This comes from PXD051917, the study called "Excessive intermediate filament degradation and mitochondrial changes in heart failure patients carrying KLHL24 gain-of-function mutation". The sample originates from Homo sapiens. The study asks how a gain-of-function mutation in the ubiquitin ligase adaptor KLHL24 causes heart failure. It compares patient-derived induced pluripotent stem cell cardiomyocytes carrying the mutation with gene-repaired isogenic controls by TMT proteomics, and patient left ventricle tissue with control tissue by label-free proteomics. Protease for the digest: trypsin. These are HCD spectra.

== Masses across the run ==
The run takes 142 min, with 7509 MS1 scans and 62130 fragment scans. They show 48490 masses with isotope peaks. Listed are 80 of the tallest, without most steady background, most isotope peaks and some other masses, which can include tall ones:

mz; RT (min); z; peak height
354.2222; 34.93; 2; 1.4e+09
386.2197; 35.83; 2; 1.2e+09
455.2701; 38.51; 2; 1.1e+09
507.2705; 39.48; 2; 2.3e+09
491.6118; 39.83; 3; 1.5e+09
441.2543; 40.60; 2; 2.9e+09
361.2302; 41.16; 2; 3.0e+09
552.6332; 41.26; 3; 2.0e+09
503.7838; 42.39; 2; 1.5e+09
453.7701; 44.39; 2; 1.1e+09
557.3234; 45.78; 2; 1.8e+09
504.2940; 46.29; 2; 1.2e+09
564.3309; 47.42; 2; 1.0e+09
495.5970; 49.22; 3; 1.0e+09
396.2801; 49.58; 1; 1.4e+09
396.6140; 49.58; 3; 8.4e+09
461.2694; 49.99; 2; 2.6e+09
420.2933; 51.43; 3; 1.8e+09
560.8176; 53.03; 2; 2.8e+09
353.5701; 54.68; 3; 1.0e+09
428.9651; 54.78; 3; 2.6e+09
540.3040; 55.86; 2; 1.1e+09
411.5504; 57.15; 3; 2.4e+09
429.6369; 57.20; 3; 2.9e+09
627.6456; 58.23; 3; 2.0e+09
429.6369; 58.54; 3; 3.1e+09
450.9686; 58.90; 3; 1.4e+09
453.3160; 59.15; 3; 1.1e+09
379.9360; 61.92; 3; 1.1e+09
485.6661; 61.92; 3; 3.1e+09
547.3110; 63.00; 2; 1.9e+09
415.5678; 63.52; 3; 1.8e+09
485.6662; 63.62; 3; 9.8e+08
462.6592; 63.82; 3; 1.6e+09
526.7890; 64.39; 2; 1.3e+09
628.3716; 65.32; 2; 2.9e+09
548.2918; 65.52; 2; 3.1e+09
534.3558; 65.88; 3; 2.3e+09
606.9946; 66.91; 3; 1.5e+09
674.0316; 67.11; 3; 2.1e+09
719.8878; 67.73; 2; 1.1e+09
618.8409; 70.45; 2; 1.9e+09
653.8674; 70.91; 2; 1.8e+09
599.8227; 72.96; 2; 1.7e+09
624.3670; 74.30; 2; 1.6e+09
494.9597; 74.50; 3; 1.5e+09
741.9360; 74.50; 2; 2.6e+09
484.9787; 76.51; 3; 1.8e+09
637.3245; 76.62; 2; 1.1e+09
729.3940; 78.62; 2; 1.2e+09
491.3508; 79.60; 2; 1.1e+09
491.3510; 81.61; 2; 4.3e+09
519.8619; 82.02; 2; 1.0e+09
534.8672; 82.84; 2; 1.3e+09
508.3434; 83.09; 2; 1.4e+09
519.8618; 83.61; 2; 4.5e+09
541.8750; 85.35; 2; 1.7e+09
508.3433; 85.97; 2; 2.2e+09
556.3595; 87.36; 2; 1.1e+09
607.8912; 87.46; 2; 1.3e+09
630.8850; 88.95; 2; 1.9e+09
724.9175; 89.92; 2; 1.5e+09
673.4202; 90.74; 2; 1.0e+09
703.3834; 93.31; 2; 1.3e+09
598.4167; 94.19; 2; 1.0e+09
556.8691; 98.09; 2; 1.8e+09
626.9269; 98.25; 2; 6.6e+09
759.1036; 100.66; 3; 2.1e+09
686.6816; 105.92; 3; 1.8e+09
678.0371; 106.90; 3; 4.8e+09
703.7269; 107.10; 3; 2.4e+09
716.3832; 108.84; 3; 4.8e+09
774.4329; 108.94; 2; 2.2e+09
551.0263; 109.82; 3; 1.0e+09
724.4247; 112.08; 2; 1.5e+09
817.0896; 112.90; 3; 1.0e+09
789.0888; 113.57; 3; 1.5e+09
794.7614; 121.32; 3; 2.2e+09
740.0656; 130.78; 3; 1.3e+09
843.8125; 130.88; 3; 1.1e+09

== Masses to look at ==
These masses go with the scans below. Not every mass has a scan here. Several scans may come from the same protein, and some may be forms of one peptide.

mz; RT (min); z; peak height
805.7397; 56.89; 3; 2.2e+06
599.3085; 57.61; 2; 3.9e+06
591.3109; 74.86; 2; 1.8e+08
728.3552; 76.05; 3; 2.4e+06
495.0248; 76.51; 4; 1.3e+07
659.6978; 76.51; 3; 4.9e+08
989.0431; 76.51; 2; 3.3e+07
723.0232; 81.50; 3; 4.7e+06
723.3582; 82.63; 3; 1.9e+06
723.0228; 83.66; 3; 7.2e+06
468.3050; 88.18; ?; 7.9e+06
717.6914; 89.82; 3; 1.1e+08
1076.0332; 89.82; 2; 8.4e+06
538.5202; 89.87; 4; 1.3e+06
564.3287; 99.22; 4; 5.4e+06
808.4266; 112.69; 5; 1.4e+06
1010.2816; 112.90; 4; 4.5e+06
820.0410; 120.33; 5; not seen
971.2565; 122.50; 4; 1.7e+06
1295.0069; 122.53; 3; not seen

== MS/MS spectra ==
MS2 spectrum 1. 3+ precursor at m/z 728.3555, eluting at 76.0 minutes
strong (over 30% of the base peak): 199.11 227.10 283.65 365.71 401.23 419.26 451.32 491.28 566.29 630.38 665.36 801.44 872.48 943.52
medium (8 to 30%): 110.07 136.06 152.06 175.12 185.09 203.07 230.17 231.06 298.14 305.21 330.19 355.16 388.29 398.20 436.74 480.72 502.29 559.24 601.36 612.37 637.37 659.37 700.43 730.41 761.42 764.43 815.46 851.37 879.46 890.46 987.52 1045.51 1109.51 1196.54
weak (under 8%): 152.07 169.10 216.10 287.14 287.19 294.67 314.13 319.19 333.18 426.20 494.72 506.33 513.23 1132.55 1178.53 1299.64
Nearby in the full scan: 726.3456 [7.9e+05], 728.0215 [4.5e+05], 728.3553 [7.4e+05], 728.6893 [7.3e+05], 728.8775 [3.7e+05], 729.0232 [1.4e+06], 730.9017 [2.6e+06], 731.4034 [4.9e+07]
Interpreted peaks: 451.32 [y(1) +K(tmtpro)] | 761.42 [y(3) +M(ox)Y] | 890.46 [y(4) +E] | 987.52 [y(5) +P] | 419.26 [b(1) +(tmtpro)-N] | 566.29 [b(2) +M(ox)] | 665.36 [b(3) +V] | 764.43 [b(4) +V] | 879.46 [b(5) +D] | 1109.51 [b(7) +DD] | 1196.54 [b(8) +S] | 502.29 [b(2)-CH4SO] | 601.36 [b(3)-CH4SO] | 700.43 [b(4)-CH4SO] | 815.46 [b(5)-CH4SO] | 1045.51 [b(7)-CH4SO] | 1132.55 [b(8)-CH4SO] | 1178.53 [b(8)-H2O] | 637.37 [a(3)] | 314.13 [internal SPE] | 305.21 [tag ion]
Call: (tmtpro)-NM(ox)VVDDDSPEM(ox)YK(tmtpro)
Estimated probability: 99%
From: Nexilin (NEXN, Q0ZGT2)

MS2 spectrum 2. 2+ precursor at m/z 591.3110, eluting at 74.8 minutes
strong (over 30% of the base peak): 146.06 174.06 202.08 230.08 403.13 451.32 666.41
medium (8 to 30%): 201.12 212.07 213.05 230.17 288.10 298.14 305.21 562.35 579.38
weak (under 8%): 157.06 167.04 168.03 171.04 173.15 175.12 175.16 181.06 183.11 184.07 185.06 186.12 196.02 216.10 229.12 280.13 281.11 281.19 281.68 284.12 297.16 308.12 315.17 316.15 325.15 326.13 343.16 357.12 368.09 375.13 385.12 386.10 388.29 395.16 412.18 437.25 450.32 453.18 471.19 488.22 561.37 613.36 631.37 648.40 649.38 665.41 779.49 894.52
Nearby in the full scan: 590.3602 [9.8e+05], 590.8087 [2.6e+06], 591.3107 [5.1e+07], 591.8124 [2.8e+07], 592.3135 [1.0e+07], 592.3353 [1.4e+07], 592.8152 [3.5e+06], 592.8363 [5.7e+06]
Interpreted peaks: 451.32 [y(1) +K(tmtpro)] | 579.38 [y(2) +Q] | 666.41 [y(3) +S] | 779.49 [y(4) +I] | 894.52 [y(5) +D] | 174.06 [b(1) +(ac)-M] | 288.10 [b(2) +N] | 403.13 [b(3) +D] | 561.37 [y(2)-H2O] | 562.35 [y(2)-NH3] | 648.40 [y(3)-H2O] | 649.38 [y(3)-NH3] | 385.12 [b(3)-H2O] | 386.10 [b(3)-NH3] | 146.06 [a(1)] | 375.13 [a(3)] | 183.11 [internal IS-H2O] | 201.12 [internal IS] | 202.08 [internal ND-CO] | 216.10 [internal SQ] | 229.12 [internal DI] | 230.08 [internal ND] | 298.14 [internal DIS-H2O] | 316.15 [internal DIS] | 343.16 [internal NDI] | 305.21 [tag ion]
Call: (ac)-MNDISQK(tmtpro)
Estimated probability: 99%
From: Nexilin (NEXN, Q0ZGT2)

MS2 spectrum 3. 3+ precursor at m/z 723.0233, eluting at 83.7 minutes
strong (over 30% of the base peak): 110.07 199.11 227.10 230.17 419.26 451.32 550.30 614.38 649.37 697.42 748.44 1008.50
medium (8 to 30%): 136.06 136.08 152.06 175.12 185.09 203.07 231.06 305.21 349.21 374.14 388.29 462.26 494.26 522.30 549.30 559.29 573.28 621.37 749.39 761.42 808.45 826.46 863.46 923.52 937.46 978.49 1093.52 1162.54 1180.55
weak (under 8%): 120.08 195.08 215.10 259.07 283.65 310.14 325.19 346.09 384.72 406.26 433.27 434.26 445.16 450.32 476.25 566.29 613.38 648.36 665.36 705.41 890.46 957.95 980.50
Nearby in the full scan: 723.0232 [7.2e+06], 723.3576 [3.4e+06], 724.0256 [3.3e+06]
Relative to scan 1, this peptide measures about 16.00 Da lighter. The peaks in common include scan 1's b(1), y(1), y(3) and y(4). Shifted by that mass: that scan's b(2) to 550.30, b(3) to 649.37, b(4) to 748.44, b(5) to 863.46, b(7) to 1093.52.
Interpreted peaks: 451.32 [y(1) +K(tmtpro)] | 614.38 [y(2) +Y] | 761.42 [y(3) +M(ox)] | 890.46 [y(4) +E] | 494.26 [y(5)++ +P] | 419.26 [b(1) +(tmtpro)-N] | 550.30 [b(2) +M] | 649.37 [b(3) +V] | 748.44 [b(4) +V] | 863.46 [b(5) +D] | 978.49 [b(6) +D] | 1093.52 [b(7) +D] | 1180.55 [b(8) +S] | 697.42 [y(3)-CH4SO] | 826.46 [y(4)-CH4SO] | 923.52 [y(5)-CH4SO] | 462.26 [y(5)-CH4SO++] | 1162.54 [b(8)-H2O] | 522.30 [a(2)] | 621.37 [a(3)] | 185.09 [internal SP] | 199.11 [internal PE-CO] | 203.07 [internal DS] | 215.10 [internal VD] | 227.10 [internal PE] | 231.06 [internal DD] | 346.09 [internal DDD] | 374.14 [internal PEM(ox)] | 445.16 [internal VDDD] | 136.08 [Y immonium] | 305.21 [tag ion]
Call: (tmtpro)-NMVVDDDSPEM(ox)YK(tmtpro)
Estimated probability: 99%
From: Nexilin (NEXN, Q0ZGT2)

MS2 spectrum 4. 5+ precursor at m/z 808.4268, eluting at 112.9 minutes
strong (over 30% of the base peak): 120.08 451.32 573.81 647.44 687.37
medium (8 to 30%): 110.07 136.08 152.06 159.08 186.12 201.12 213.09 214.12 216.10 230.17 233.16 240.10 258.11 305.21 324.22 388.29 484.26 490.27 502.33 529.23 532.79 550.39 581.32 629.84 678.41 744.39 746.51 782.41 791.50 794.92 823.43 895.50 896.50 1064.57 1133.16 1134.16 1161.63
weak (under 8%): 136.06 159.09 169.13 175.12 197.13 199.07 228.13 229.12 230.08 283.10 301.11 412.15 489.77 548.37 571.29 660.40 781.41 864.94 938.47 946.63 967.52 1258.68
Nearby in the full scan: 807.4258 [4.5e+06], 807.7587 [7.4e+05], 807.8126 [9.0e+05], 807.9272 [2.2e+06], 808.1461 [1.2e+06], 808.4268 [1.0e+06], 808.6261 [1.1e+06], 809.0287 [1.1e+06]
Interpreted peaks: 451.32 [y(1) +K(tmtpro)] | 550.39 [y(2) +V] | 647.44 [y(3) +P] | 324.22 [y(3)++] | 746.51 [y(4) +V] | 946.63 [y(6) +TV] | 573.81 [b(7)++] | 687.37 [b(9)++ +IN] | 744.39 [b(10)++ +N] | 794.92 [b(11)++ +T] | 823.43 [b(12)++ +G] | 938.47 [b(14)++ +TE] | 864.94 [b(13)-H2O++] | 305.21 [tag ion]
Call: (tmtpro)-RAEQIEDINNTGTESASEEGDDSLLITVVPVK(tmtpro)
Estimated probability: 90%
From: Nexilin (NEXN, Q0ZGT2)

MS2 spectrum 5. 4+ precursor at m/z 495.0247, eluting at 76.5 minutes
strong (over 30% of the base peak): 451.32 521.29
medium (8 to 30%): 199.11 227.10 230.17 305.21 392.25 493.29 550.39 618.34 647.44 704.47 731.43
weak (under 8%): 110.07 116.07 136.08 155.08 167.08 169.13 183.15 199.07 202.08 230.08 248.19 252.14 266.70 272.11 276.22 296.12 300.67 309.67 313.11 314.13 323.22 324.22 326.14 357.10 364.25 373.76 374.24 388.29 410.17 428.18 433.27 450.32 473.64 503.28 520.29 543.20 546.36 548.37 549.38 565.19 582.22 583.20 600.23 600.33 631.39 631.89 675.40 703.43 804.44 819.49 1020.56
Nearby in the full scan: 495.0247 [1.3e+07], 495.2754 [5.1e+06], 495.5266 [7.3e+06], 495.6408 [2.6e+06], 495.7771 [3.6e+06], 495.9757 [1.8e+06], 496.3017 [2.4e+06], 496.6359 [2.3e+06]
Interpreted peaks: 451.32 [y(1) +K(tmtpro)] | 550.39 [y(2) +V] | 647.44 [y(3) +P] | 324.22 [y(3)++] | 704.47 [y(4) +G] | 819.49 [y(5) +D] | 1020.56 [y(7) +SN] | 392.25 [b(1) +(tmtpro)-S] | 521.29 [b(2) +E] | 618.34 [b(3) +P] | 731.43 [b(4) +I] | 503.28 [b(2)-H2O] | 600.33 [b(3)-H2O] | 364.25 [a(1)] | 493.29 [a(2)] | 703.43 [a(4)] | 155.08 [internal GP] | 199.11 [internal EP-CO] | 202.08 [internal SN] | 227.10 [internal EP] | 230.08 [internal ND] | 296.12 [internal PES-H2O] | 314.13 [internal PES] | 428.18 [internal PESN] | 543.20 [internal PESND] | 600.23 [internal PESNDG] | 305.21 [tag ion]
Call: (tmtpro)-SEPIPESNDGPVK(tmtpro)
Estimated probability: 99%
From: Protein disulfide-isomerase A3 (PDIA3, P30101)

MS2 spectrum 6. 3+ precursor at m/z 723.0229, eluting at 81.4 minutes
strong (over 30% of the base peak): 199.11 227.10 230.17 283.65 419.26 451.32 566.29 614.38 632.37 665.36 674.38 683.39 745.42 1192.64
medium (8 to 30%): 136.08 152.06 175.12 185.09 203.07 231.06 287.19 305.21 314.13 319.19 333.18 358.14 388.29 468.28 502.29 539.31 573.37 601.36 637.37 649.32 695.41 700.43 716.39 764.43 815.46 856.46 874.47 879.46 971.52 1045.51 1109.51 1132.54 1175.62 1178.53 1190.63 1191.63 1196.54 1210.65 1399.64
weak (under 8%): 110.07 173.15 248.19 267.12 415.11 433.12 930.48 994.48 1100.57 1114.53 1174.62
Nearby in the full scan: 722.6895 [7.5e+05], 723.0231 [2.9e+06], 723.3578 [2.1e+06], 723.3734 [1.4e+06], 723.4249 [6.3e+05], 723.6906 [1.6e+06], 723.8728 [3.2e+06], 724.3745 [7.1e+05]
The same precursor as scan 3, but 2 min earlier. A modification may sit on another residue here, which would move the fragments between the two sites. Recurring here: that scan's b(1), y(1) and y(2).
Interpreted peaks: 451.32 [y(1) +K(tmtpro)] | 614.38 [y(2) +Y] | 745.42 [y(3) +M] | 874.47 [y(4) +E] | 971.52 [y(5) +P] | 419.26 [b(1) +(tmtpro)-N] | 566.29 [b(2) +M(ox)] | 665.36 [b(3) +V] | 764.43 [b(4) +V] | 879.46 [b(5) +D] | 994.48 [b(6) +D] | 1109.51 [b(7) +D] | 1196.54 [b(8) +S] | 856.46 [y(4)-H2O] | 502.29 [b(2)-CH4SO] | 601.36 [b(3)-CH4SO] | 700.43 [b(4)-CH4SO] | 815.46 [b(5)-CH4SO] | 1045.51 [b(7)-CH4SO] | 1132.54 [b(8)-CH4SO] | 1178.53 [b(8)-H2O] | 637.37 [a(3)] | 185.09 [internal SP] | 199.11 [internal PE-CO] | 203.07 [internal DS] | 227.10 [internal PE] | 231.06 [internal DD] | 314.13 [internal SPE] | 358.14 [internal PEM] | 433.12 [internal DDDS] | 136.08 [Y immonium] | 305.21 [tag ion]
Call: (tmtpro)-NM(ox)VVDDDSPEMYK(tmtpro)
Estimated probability: 99%
From: Nexilin (NEXN, Q0ZGT2)

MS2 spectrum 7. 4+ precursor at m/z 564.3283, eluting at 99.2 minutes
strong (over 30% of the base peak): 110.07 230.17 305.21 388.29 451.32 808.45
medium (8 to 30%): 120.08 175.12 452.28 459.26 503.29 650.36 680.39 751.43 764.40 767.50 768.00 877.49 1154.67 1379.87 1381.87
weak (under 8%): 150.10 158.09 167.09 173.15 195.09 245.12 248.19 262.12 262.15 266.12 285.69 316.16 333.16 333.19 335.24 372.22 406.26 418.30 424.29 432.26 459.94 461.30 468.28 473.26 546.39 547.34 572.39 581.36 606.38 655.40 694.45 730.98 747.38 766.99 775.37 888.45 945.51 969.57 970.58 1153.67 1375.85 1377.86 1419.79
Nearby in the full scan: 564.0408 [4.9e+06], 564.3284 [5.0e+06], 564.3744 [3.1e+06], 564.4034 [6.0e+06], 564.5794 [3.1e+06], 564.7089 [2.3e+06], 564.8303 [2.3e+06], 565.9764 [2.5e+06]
Interpreted peaks: 175.12 [y(1) +R] | 262.15 [y(2) +S] | 333.19 [y(3) +A] | 432.26 [y(4) +V] | 503.29 [y(5) +A] | 650.36 [y(6) +F] | 764.40 [y(7) +N] | 877.49 [y(8) +L] | 655.40 [y(9)++ +K(tmtpro)] | 452.28 [b(1) +(tmtpro)-F] | 680.39 [b(3) +LD] | 751.43 [b(4) +A] | 808.45 [b(5) +G] | 945.51 [b(6) +H] | 473.26 [b(6)++] | 459.94 [b(7)+++ +K(tmtpro)] | 158.09 [y(1)-NH3] | 245.12 [y(2)-NH3] | 316.16 [y(3)-NH3] | 747.38 [y(7)-NH3] | 424.29 [a(1)] | 167.09 [internal GH-CO] | 195.09 [internal GH] | 262.12 [internal NF] | 266.12 [internal AGH] | 333.16 [internal NFA] | 546.39 [internal K(tmtpro)L] | 110.07 [H immonium] | 120.08 [F immonium] | 305.21 [tag ion]
Call: (tmtpro)-FLDAGHK(tmtpro)LNFAVASR
Estimated probability: 99%
From: Protein disulfide-isomerase A3 (PDIA3, P30101)

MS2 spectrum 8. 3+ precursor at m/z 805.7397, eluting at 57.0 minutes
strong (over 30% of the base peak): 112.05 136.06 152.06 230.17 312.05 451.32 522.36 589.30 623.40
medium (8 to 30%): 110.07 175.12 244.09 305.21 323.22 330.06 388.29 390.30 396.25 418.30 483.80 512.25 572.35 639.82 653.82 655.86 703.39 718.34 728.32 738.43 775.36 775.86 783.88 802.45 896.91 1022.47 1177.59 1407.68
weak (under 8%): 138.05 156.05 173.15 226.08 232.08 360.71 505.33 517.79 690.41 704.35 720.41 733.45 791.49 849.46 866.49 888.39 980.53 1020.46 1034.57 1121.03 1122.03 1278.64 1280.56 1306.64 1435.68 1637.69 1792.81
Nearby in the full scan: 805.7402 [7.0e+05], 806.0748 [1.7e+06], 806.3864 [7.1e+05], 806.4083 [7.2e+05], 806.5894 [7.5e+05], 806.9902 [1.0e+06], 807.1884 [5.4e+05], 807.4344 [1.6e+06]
Interpreted peaks: 451.32 [y(1) +K(tmtpro)] | 522.36 [y(2) +A] | 623.40 [y(3) +T] | 738.43 [y(4) +D] | 866.49 [y(5) +Q] | 980.53 [y(6) +N] | 720.41 [b(3) +(tmtpro)-RQM] | 360.71 [b(3)++] | 1177.59 [b(7)] | 589.30 [b(7)++] | 1306.64 [b(8) +E] | 653.82 [b(8)++] | 1435.68 [b(9) +E] | 718.34 [b(9)++] | 775.36 [b(10)++ +N] | 1792.81 [b(12) +QD] | 896.91 [b(12)++] | 505.33 [y(2)-NH3] | 849.46 [y(5)-NH3] | 572.35 [b(2)-NH3] | 703.39 [b(3)-NH3] | 802.45 [b(4)-NH3] | 888.39 [b(12)-NH3++] | 1278.64 [a(8)] | 1407.68 [a(9)] | 305.21 [tag ion] | 775.86 [b(10)++ 13C]
Call: (tmtpro)-RQMVNEDEENQDTAK(tmtpro)
Estimated probability: 99%
From: Nexilin (NEXN, Q0ZGT2)

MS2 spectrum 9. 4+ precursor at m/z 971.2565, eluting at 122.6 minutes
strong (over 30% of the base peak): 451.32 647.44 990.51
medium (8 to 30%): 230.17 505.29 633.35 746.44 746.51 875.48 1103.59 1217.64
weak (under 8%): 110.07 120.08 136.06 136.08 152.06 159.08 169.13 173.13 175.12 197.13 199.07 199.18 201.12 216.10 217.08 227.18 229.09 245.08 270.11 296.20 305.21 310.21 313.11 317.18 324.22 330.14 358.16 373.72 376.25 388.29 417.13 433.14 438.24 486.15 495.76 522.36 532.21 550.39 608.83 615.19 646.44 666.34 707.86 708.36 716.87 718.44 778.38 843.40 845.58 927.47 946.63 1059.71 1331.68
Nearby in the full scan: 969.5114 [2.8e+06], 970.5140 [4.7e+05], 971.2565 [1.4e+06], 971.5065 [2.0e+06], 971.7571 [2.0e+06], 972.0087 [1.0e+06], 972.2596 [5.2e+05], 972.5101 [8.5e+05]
Compared with scan 4, this peptide measures about 156.10 Da lighter. Shared peaks include scan 4's y(1), y(2), y(3), y(3)++, y(4) and y(6).
Interpreted peaks: 451.32 [y(1) +K(tmtpro)] | 550.39 [y(2) +V] | 647.44 [y(3) +P] | 324.22 [y(3)++] | 746.51 [y(4) +V] | 845.58 [y(5) +V] | 946.63 [y(6) +T] | 1059.71 [y(7) +I] | 376.25 [b(1) +(tmtpro)-A] | 505.29 [b(2) +E] | 633.35 [b(3) +Q] | 746.44 [b(4) +I] | 875.48 [b(5) +E] | 990.51 [b(6) +D] | 1103.59 [b(7) +I] | 1217.64 [b(8) +N] | 1331.68 [b(9) +N] | 718.44 [a(4)] | 159.08 [internal TG] | 169.13 [internal VP-CO] | 173.13 [internal SL-CO] | 197.13 [internal VP] | 199.07 [internal ES-H2O] | 199.18 [internal LL-CO] | 201.12 [internal SL] | 216.10 [internal NT] | 217.08 [internal ES] | 227.18 [internal LL] | 229.09 [internal NN] | 245.08 [internal ED] | 296.20 [internal VVP] | 330.14 [internal NNT] | 358.16 [internal IED] | 417.13 [internal EGDD] | 305.21 [tag ion]
Call: (tmtpro)-AEQIEDINNTGTESASEEGDDSLLITVVPVK(tmtpro)
Estimated probability: 99%
From: Nexilin (NEXN, Q0ZGT2)

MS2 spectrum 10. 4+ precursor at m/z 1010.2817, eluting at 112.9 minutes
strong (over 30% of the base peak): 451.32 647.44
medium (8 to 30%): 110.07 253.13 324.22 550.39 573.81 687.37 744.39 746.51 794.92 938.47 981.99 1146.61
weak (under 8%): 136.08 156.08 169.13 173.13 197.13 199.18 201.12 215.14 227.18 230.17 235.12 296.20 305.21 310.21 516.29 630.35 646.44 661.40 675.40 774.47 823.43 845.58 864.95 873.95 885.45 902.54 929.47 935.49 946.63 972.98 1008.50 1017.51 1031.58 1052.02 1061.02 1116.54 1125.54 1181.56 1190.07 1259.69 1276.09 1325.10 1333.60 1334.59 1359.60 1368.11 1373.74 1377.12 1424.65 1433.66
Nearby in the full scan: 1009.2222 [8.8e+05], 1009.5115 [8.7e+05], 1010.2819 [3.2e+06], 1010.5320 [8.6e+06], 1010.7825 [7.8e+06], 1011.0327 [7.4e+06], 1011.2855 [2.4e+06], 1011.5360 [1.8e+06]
The same neutral mass as scan 4, in a different charge state and at about the same time. The peaks in common include that scan's b(12)++, b(14)++, y(1), y(2), y(3), y(3)++, y(4) and y(6).
Interpreted peaks: 451.32 [y(1) +K(tmtpro)] | 550.39 [y(2) +V] | 647.44 [y(3) +P] | 324.22 [y(3)++] | 746.51 [y(4) +V] | 845.58 [y(5) +V] | 946.63 [y(6) +T] | 661.40 [b(3) +(tmtpro)-RAE] | 902.54 [b(5) +QI] | 1031.58 [b(6) +E] | 516.29 [b(6)++] | 1146.61 [b(7) +D] | 573.81 [b(7)++] | 1259.69 [b(8) +I] | 630.35 [b(8)++] | 1373.74 [b(9) +N] | 687.37 [b(9)++] | 744.39 [b(10)++ +N] | 794.92 [b(11)++ +T] | 823.43 [b(12)++ +G] | 873.95 [b(13)++ +T] | 938.47 [b(14)++ +E] | 981.99 [b(15)++ +S] | 1017.51 [b(16)++ +A] | 1061.02 [b(17)++ +S] | 1125.54 [b(18)++ +E] | 1190.07 [b(19)++ +E] | 1276.09 [b(21)++ +GD] | 1333.60 [b(22)++ +D] | 1377.12 [b(23)++ +S] | 1433.66 [b(24)++ +L] | 864.95 [b(13)-H2O++] | 929.47 [b(14)-H2O++] | 972.98 [b(15)-H2O++] | 1008.50 [b(16)-H2O++] | 1052.02 [b(17)-H2O++] | 1116.54 [b(18)-H2O++] | 1181.56 [b(19)-NH3++] | 1325.10 [b(22)-NH3++] | 1368.11 [b(23)-H2O++] | 1424.65 [b(24)-H2O++] | 169.13 [internal VP-CO] | 173.13 [internal SL-CO] | 197.13 [internal VP] | 199.18 [internal LL-CO] | 201.12 [internal SL] | 215.14 [internal IT] | 227.18 [internal LL] | 296.20 [internal VVP] | 305.21 [tag ion]
Call: (tmtpro)-RAEQIEDINNTGTESASEEGDDSLLITVVPVK(tmtpro)
Estimated probability: 99%
From: Nexilin (NEXN, Q0ZGT2)

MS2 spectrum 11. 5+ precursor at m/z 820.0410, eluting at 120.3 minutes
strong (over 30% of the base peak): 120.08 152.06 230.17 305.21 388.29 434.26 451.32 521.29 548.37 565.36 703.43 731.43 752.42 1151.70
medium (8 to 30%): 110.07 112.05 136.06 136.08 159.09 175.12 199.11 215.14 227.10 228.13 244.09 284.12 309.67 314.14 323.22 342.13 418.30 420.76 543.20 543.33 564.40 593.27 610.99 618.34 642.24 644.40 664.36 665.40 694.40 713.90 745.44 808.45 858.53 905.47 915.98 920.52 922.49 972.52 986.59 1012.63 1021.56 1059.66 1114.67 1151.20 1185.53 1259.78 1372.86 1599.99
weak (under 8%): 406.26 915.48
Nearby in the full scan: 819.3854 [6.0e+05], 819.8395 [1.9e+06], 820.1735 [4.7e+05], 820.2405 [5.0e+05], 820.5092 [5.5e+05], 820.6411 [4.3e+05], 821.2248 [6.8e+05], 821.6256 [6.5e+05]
Interpreted peaks: 451.32 [y(1) +K(tmtpro)] | 565.36 [y(2) +N] | 694.40 [y(3) +E] | 808.45 [y(4) +N] | 922.49 [y(5) +N] | 1021.56 [y(6) +V] | 521.29 [b(2) +(tmtpro)-SE] | 618.34 [b(3) +P] | 731.43 [b(4) +I] | 905.47 [y(5)-NH3] | 703.43 [a(4)] | 314.14 [internal PES] | 543.20 [internal PESND] | 120.08 [F immonium] | 305.21 [tag ion]
Call: (tmtpro)-SEPIPESNDGPVK(tmtpro)VVVAENFDEIVNNENK(tmtpro) as its M+1 isotope
Estimated probability: 85%
From: Protein disulfide-isomerase A3 (PDIA3, P30101)

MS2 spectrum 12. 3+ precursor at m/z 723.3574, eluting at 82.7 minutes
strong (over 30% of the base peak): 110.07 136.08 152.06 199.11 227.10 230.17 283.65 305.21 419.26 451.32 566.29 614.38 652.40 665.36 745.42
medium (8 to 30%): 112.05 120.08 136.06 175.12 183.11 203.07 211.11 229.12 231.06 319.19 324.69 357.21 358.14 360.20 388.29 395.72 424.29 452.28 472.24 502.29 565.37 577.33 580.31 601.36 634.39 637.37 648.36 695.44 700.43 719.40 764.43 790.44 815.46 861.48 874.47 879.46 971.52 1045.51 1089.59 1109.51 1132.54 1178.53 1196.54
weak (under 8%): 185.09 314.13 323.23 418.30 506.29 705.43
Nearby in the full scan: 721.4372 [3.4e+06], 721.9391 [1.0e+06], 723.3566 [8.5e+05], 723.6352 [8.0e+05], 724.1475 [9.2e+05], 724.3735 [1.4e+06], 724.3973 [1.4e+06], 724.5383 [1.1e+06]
Interpreted peaks: 451.32 [y(1) +K(tmtpro)] | 614.38 [y(2) +Y] | 745.42 [y(3) +M] | 874.47 [y(4) +E] | 971.52 [y(5) +P] | 419.26 [b(1) +(tmtpro)-N] | 566.29 [b(2) +M(ox)] | 665.36 [b(3) +V] | 764.43 [b(4) +V] | 879.46 [b(5) +D] | 1109.51 [b(7) +DD] | 1196.54 [b(8) +S] | 502.29 [b(2)-CH4SO] | 601.36 [b(3)-CH4SO] | 700.43 [b(4)-CH4SO] | 815.46 [b(5)-CH4SO] | 1045.51 [b(7)-CH4SO] | 1132.54 [b(8)-CH4SO] | 1178.53 [b(8)-H2O] | 637.37 [a(3)] | 314.13 [internal SPE] | 358.14 [internal PEM] | 136.08 [Y immonium] | 305.21 [tag ion]
Call: (tmtpro)-NM(ox)VVDDDSPEMYK(tmtpro) as its M+1 isotope
Estimated probability: 99%
From: Nexilin (NEXN, Q0ZGT2)

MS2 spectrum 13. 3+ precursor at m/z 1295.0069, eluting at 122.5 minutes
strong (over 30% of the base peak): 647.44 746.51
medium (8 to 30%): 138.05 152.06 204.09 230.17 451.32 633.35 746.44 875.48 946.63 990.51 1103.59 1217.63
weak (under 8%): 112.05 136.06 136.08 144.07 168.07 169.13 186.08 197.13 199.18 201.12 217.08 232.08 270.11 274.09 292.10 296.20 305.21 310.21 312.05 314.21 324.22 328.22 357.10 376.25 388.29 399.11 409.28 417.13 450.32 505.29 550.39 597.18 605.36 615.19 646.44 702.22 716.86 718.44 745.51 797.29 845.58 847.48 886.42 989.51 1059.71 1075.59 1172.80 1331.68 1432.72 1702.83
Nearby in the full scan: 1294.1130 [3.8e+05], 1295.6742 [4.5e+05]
Interpreted peaks: 451.32 [y(1) +K(tmtpro)] | 550.39 [y(2) +V] | 647.44 [y(3) +P] | 324.22 [y(3)++] | 746.51 [y(4) +V] | 845.58 [y(5) +V] | 946.63 [y(6) +T] | 1059.71 [y(7) +I] | 1172.80 [y(8) +L] | 376.25 [b(1) +(tmtpro)-A] | 505.29 [b(2) +E] | 633.35 [b(3) +Q] | 746.44 [b(4) +I] | 875.48 [b(5) +E] | 990.51 [b(6) +D] | 1103.59 [b(7) +I] | 1217.63 [b(8) +N] | 1331.68 [b(9) +N] | 1432.72 [b(10) +T] | 605.36 [a(3)] | 718.44 [a(4)] | 847.48 [a(5)] | 1075.59 [a(7)] | 169.13 [internal VP-CO] | 197.13 [internal VP] | 201.12 [internal SL] | 217.08 [internal ES] | 296.20 [internal VVP] | 310.21 [internal LIT-H2O] | 314.21 [internal SLL] | 328.22 [internal LIT] | 417.13 [internal EGDD] | 305.21 [tag ion]
Call: (tmtpro)-AEQIEDINNTGTESASEEGDDSLLITVVPVK(tmtpro) as its M+1 isotope
Estimated probability: 99%
From: Nexilin (NEXN, Q0ZGT2)

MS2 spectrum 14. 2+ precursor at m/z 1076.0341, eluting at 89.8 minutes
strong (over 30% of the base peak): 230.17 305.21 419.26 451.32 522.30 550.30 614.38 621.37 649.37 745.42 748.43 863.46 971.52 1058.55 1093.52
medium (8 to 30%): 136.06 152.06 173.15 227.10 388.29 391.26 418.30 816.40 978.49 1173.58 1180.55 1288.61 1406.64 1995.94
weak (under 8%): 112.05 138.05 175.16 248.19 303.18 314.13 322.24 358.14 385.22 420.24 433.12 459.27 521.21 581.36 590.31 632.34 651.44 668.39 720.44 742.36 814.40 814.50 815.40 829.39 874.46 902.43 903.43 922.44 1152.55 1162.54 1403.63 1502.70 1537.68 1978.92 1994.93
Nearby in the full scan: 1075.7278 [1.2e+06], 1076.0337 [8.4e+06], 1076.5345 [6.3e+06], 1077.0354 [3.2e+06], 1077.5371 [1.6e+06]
Compared with scan 6, this peptide measures about 15.99 Da lighter. Shared peaks include that scan's b(1), y(1), y(2), y(3), y(4) and y(5). Moved by the same mass: scan 6's b(2) to 550.30, b(3) to 649.37, b(4) to 748.43, b(5) to 863.46, b(6) to 978.49.
Interpreted peaks: 451.32 [y(1) +K(tmtpro)] | 614.38 [y(2) +Y] | 745.42 [y(3) +M] | 874.46 [y(4) +E] | 971.52 [y(5) +P] | 1058.55 [y(6) +S] | 1173.58 [y(7) +D] | 1288.61 [y(8) +D] | 1403.63 [y(9) +D] | 1502.70 [y(10) +V] | 419.26 [b(1) +(tmtpro)-N] | 550.30 [b(2) +M] | 649.37 [b(3) +V] | 748.43 [b(4) +V] | 863.46 [b(5) +D] | 978.49 [b(6) +D] | 1093.52 [b(7) +D] | 1180.55 [b(8) +S] | 1406.64 [b(10) +PE] | 1537.68 [b(11) +M] | 632.34 [b(3)-NH3] | 1162.54 [b(8)-H2O] | 391.26 [a(1)] | 522.30 [a(2)] | 621.37 [a(3)] | 720.44 [a(4)] | 1152.55 [a(8)] | 227.10 [internal PE] | 314.13 [internal SPE] | 358.14 [internal PEM] | 433.12 [internal DDDS] | 521.21 [internal PEMY] | 305.21 [tag ion]
Call: (tmtpro)-NMVVDDDSPEMYK(tmtpro)
Estimated probability: 99%
From: Nexilin (NEXN, Q0ZGT2)

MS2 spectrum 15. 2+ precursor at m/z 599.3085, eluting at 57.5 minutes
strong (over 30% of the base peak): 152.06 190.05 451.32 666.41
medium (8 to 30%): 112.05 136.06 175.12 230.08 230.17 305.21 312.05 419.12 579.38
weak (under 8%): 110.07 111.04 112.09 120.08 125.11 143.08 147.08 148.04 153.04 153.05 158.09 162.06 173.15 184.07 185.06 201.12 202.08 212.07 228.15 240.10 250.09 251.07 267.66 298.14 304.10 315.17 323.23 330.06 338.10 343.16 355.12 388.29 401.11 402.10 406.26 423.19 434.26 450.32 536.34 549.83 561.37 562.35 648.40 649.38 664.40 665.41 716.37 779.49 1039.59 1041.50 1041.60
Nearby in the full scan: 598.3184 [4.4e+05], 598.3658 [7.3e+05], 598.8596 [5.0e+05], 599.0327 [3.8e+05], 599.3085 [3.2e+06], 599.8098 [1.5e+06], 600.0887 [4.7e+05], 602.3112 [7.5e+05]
Compared with scan 2, this peptide measures about 15.99 Da heavier. Recurring here: that scan's y(1), y(2), y(3) and y(4). Shifted by that mass: that scan's b(1) to 190.05, b(2) to 304.10, b(3) to 419.12.
Interpreted peaks: 451.32 [y(1) +K(tmtpro)] | 579.38 [y(2) +Q] | 666.41 [y(3) +S] | 779.49 [y(4) +I] | 190.05 [b(1) +(ac)-M(ox)] | 304.10 [b(2) +N] | 419.12 [b(3) +D] | 561.37 [y(2)-H2O] | 562.35 [y(2)-NH3] | 648.40 [y(3)-H2O] | 649.38 [y(3)-NH3] | 240.10 [b(2)-CH4SO] | 355.12 [b(3)-CH4SO] | 401.11 [b(3)-H2O] | 402.10 [b(3)-NH3] | 162.06 [a(1)] | 201.12 [internal IS] | 202.08 [internal ND-CO] | 230.08 [internal ND] | 343.16 [internal NDI] | 305.21 [tag ion]
Call: (ac)-M(ox)NDISQK(tmtpro)
Estimated probability: 99%
From: Nexilin (NEXN, Q0ZGT2)

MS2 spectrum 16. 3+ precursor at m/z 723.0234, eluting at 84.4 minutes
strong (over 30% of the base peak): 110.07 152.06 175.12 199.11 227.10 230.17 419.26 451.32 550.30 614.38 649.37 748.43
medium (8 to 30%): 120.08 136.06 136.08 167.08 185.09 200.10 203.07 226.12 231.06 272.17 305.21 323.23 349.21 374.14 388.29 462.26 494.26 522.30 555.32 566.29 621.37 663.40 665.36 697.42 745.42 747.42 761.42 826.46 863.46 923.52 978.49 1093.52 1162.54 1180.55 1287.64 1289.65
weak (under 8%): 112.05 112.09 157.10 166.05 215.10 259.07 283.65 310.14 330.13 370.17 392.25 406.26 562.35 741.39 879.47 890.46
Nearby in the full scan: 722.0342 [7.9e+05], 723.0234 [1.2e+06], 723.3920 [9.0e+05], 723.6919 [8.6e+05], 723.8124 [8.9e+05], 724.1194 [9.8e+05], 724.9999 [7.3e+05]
Same precursor as scan 3. The peaks in common include scan 3's b(6), b(7), b(8), y(1), y(2), y(3), y(4) and y(5)++.
Interpreted peaks: 451.32 [y(1) +K(tmtpro)] | 614.38 [y(2) +Y] | 761.42 [y(3) +M(ox)] | 890.46 [y(4) +E] | 494.26 [y(5)++ +P] | 419.26 [b(1) +(tmtpro)-N] | 550.30 [b(2) +M] | 649.37 [b(3) +V] | 748.43 [b(4) +V] | 863.46 [b(5) +D] | 978.49 [b(6) +D] | 1093.52 [b(7) +D] | 1180.55 [b(8) +S] | 697.42 [y(3)-CH4SO] | 826.46 [y(4)-CH4SO] | 923.52 [y(5)-CH4SO] | 462.26 [y(5)-CH4SO++] | 1162.54 [b(8)-H2O] | 522.30 [a(2)] | 621.37 [a(3)] | 157.10 [internal SP-CO] | 167.08 [internal SP-H2O] | 185.09 [internal SP] | 199.11 [internal PE-CO] | 203.07 [internal DS] | 215.10 [internal VD] | 227.10 [internal PE] | 231.06 [internal DD] | 330.13 [internal VDD] | 374.14 [internal PEM(ox)] | 136.08 [Y immonium] | 305.21 [tag ion]
Call: (tmtpro)-NMVVDDDSPEM(ox)YK(tmtpro)
Estimated probability: 99%
From: Nexilin (NEXN, Q0ZGT2)

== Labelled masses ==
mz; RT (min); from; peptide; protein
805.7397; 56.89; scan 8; (tmtpro)-RQMVNEDEENQDTAK(tmtpro); NEXN
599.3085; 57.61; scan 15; (ac)-M(ox)NDISQK(tmtpro); NEXN
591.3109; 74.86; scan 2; (ac)-MNDISQK(tmtpro); NEXN
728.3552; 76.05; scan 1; (tmtpro)-NM(ox)VVDDDSPEM(ox)YK(tmtpro); NEXN
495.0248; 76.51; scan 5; (tmtpro)-SEPIPESNDGPVK(tmtpro); PDIA3
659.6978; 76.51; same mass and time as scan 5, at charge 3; (tmtpro)-SEPIPESNDGPVK(tmtpro); PDIA3
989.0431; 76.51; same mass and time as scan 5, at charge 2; (tmtpro)-SEPIPESNDGPVK(tmtpro); PDIA3
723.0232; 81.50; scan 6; (tmtpro)-NM(ox)VVDDDSPEMYK(tmtpro); NEXN
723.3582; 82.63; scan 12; (tmtpro)-NM(ox)VVDDDSPEMYK(tmtpro) as its M+1 isotope; NEXN
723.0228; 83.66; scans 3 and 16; (tmtpro)-NMVVDDDSPEM(ox)YK(tmtpro); NEXN
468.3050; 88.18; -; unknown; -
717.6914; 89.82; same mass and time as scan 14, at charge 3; (tmtpro)-NMVVDDDSPEMYK(tmtpro); NEXN
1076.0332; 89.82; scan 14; (tmtpro)-NMVVDDDSPEMYK(tmtpro); NEXN
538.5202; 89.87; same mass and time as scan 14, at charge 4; (tmtpro)-NMVVDDDSPEMYK(tmtpro); NEXN
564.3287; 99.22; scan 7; (tmtpro)-FLDAGHK(tmtpro)LNFAVASR; PDIA3
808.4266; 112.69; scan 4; (tmtpro)-RAEQIEDINNTGTESASEEGDDSLLITVVPVK(tmtpro); NEXN
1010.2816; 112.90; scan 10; (tmtpro)-RAEQIEDINNTGTESASEEGDDSLLITVVPVK(tmtpro); NEXN
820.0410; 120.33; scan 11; (tmtpro)-SEPIPESNDGPVK(tmtpro)VVVAENFDEIVNNENK(tmtpro) as its M+1 isotope; PDIA3
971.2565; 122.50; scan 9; (tmtpro)-AEQIEDINNTGTESASEEGDDSLLITVVPVK(tmtpro); NEXN
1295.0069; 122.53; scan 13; (tmtpro)-AEQIEDINNTGTESASEEGDDSLLITVVPVK(tmtpro) as its M+1 isotope; NEXN

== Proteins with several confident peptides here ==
- Scans 1, 2, 3, 4, 6, 8, 9, 10, 12, 13, 14, 15 and 16: 5 peptides of Nexilin (NEXN, Q0ZGT2). These scans cover residues 1-7, 146-177, 286-300 and 350-362 of its 675 residues.
- Scans 5, 7 and 11: 3 peptides of Protein disulfide-isomerase A3 (PDIA3, P30101). These scans cover residues 290-304 and 367-395 of its 505 residues.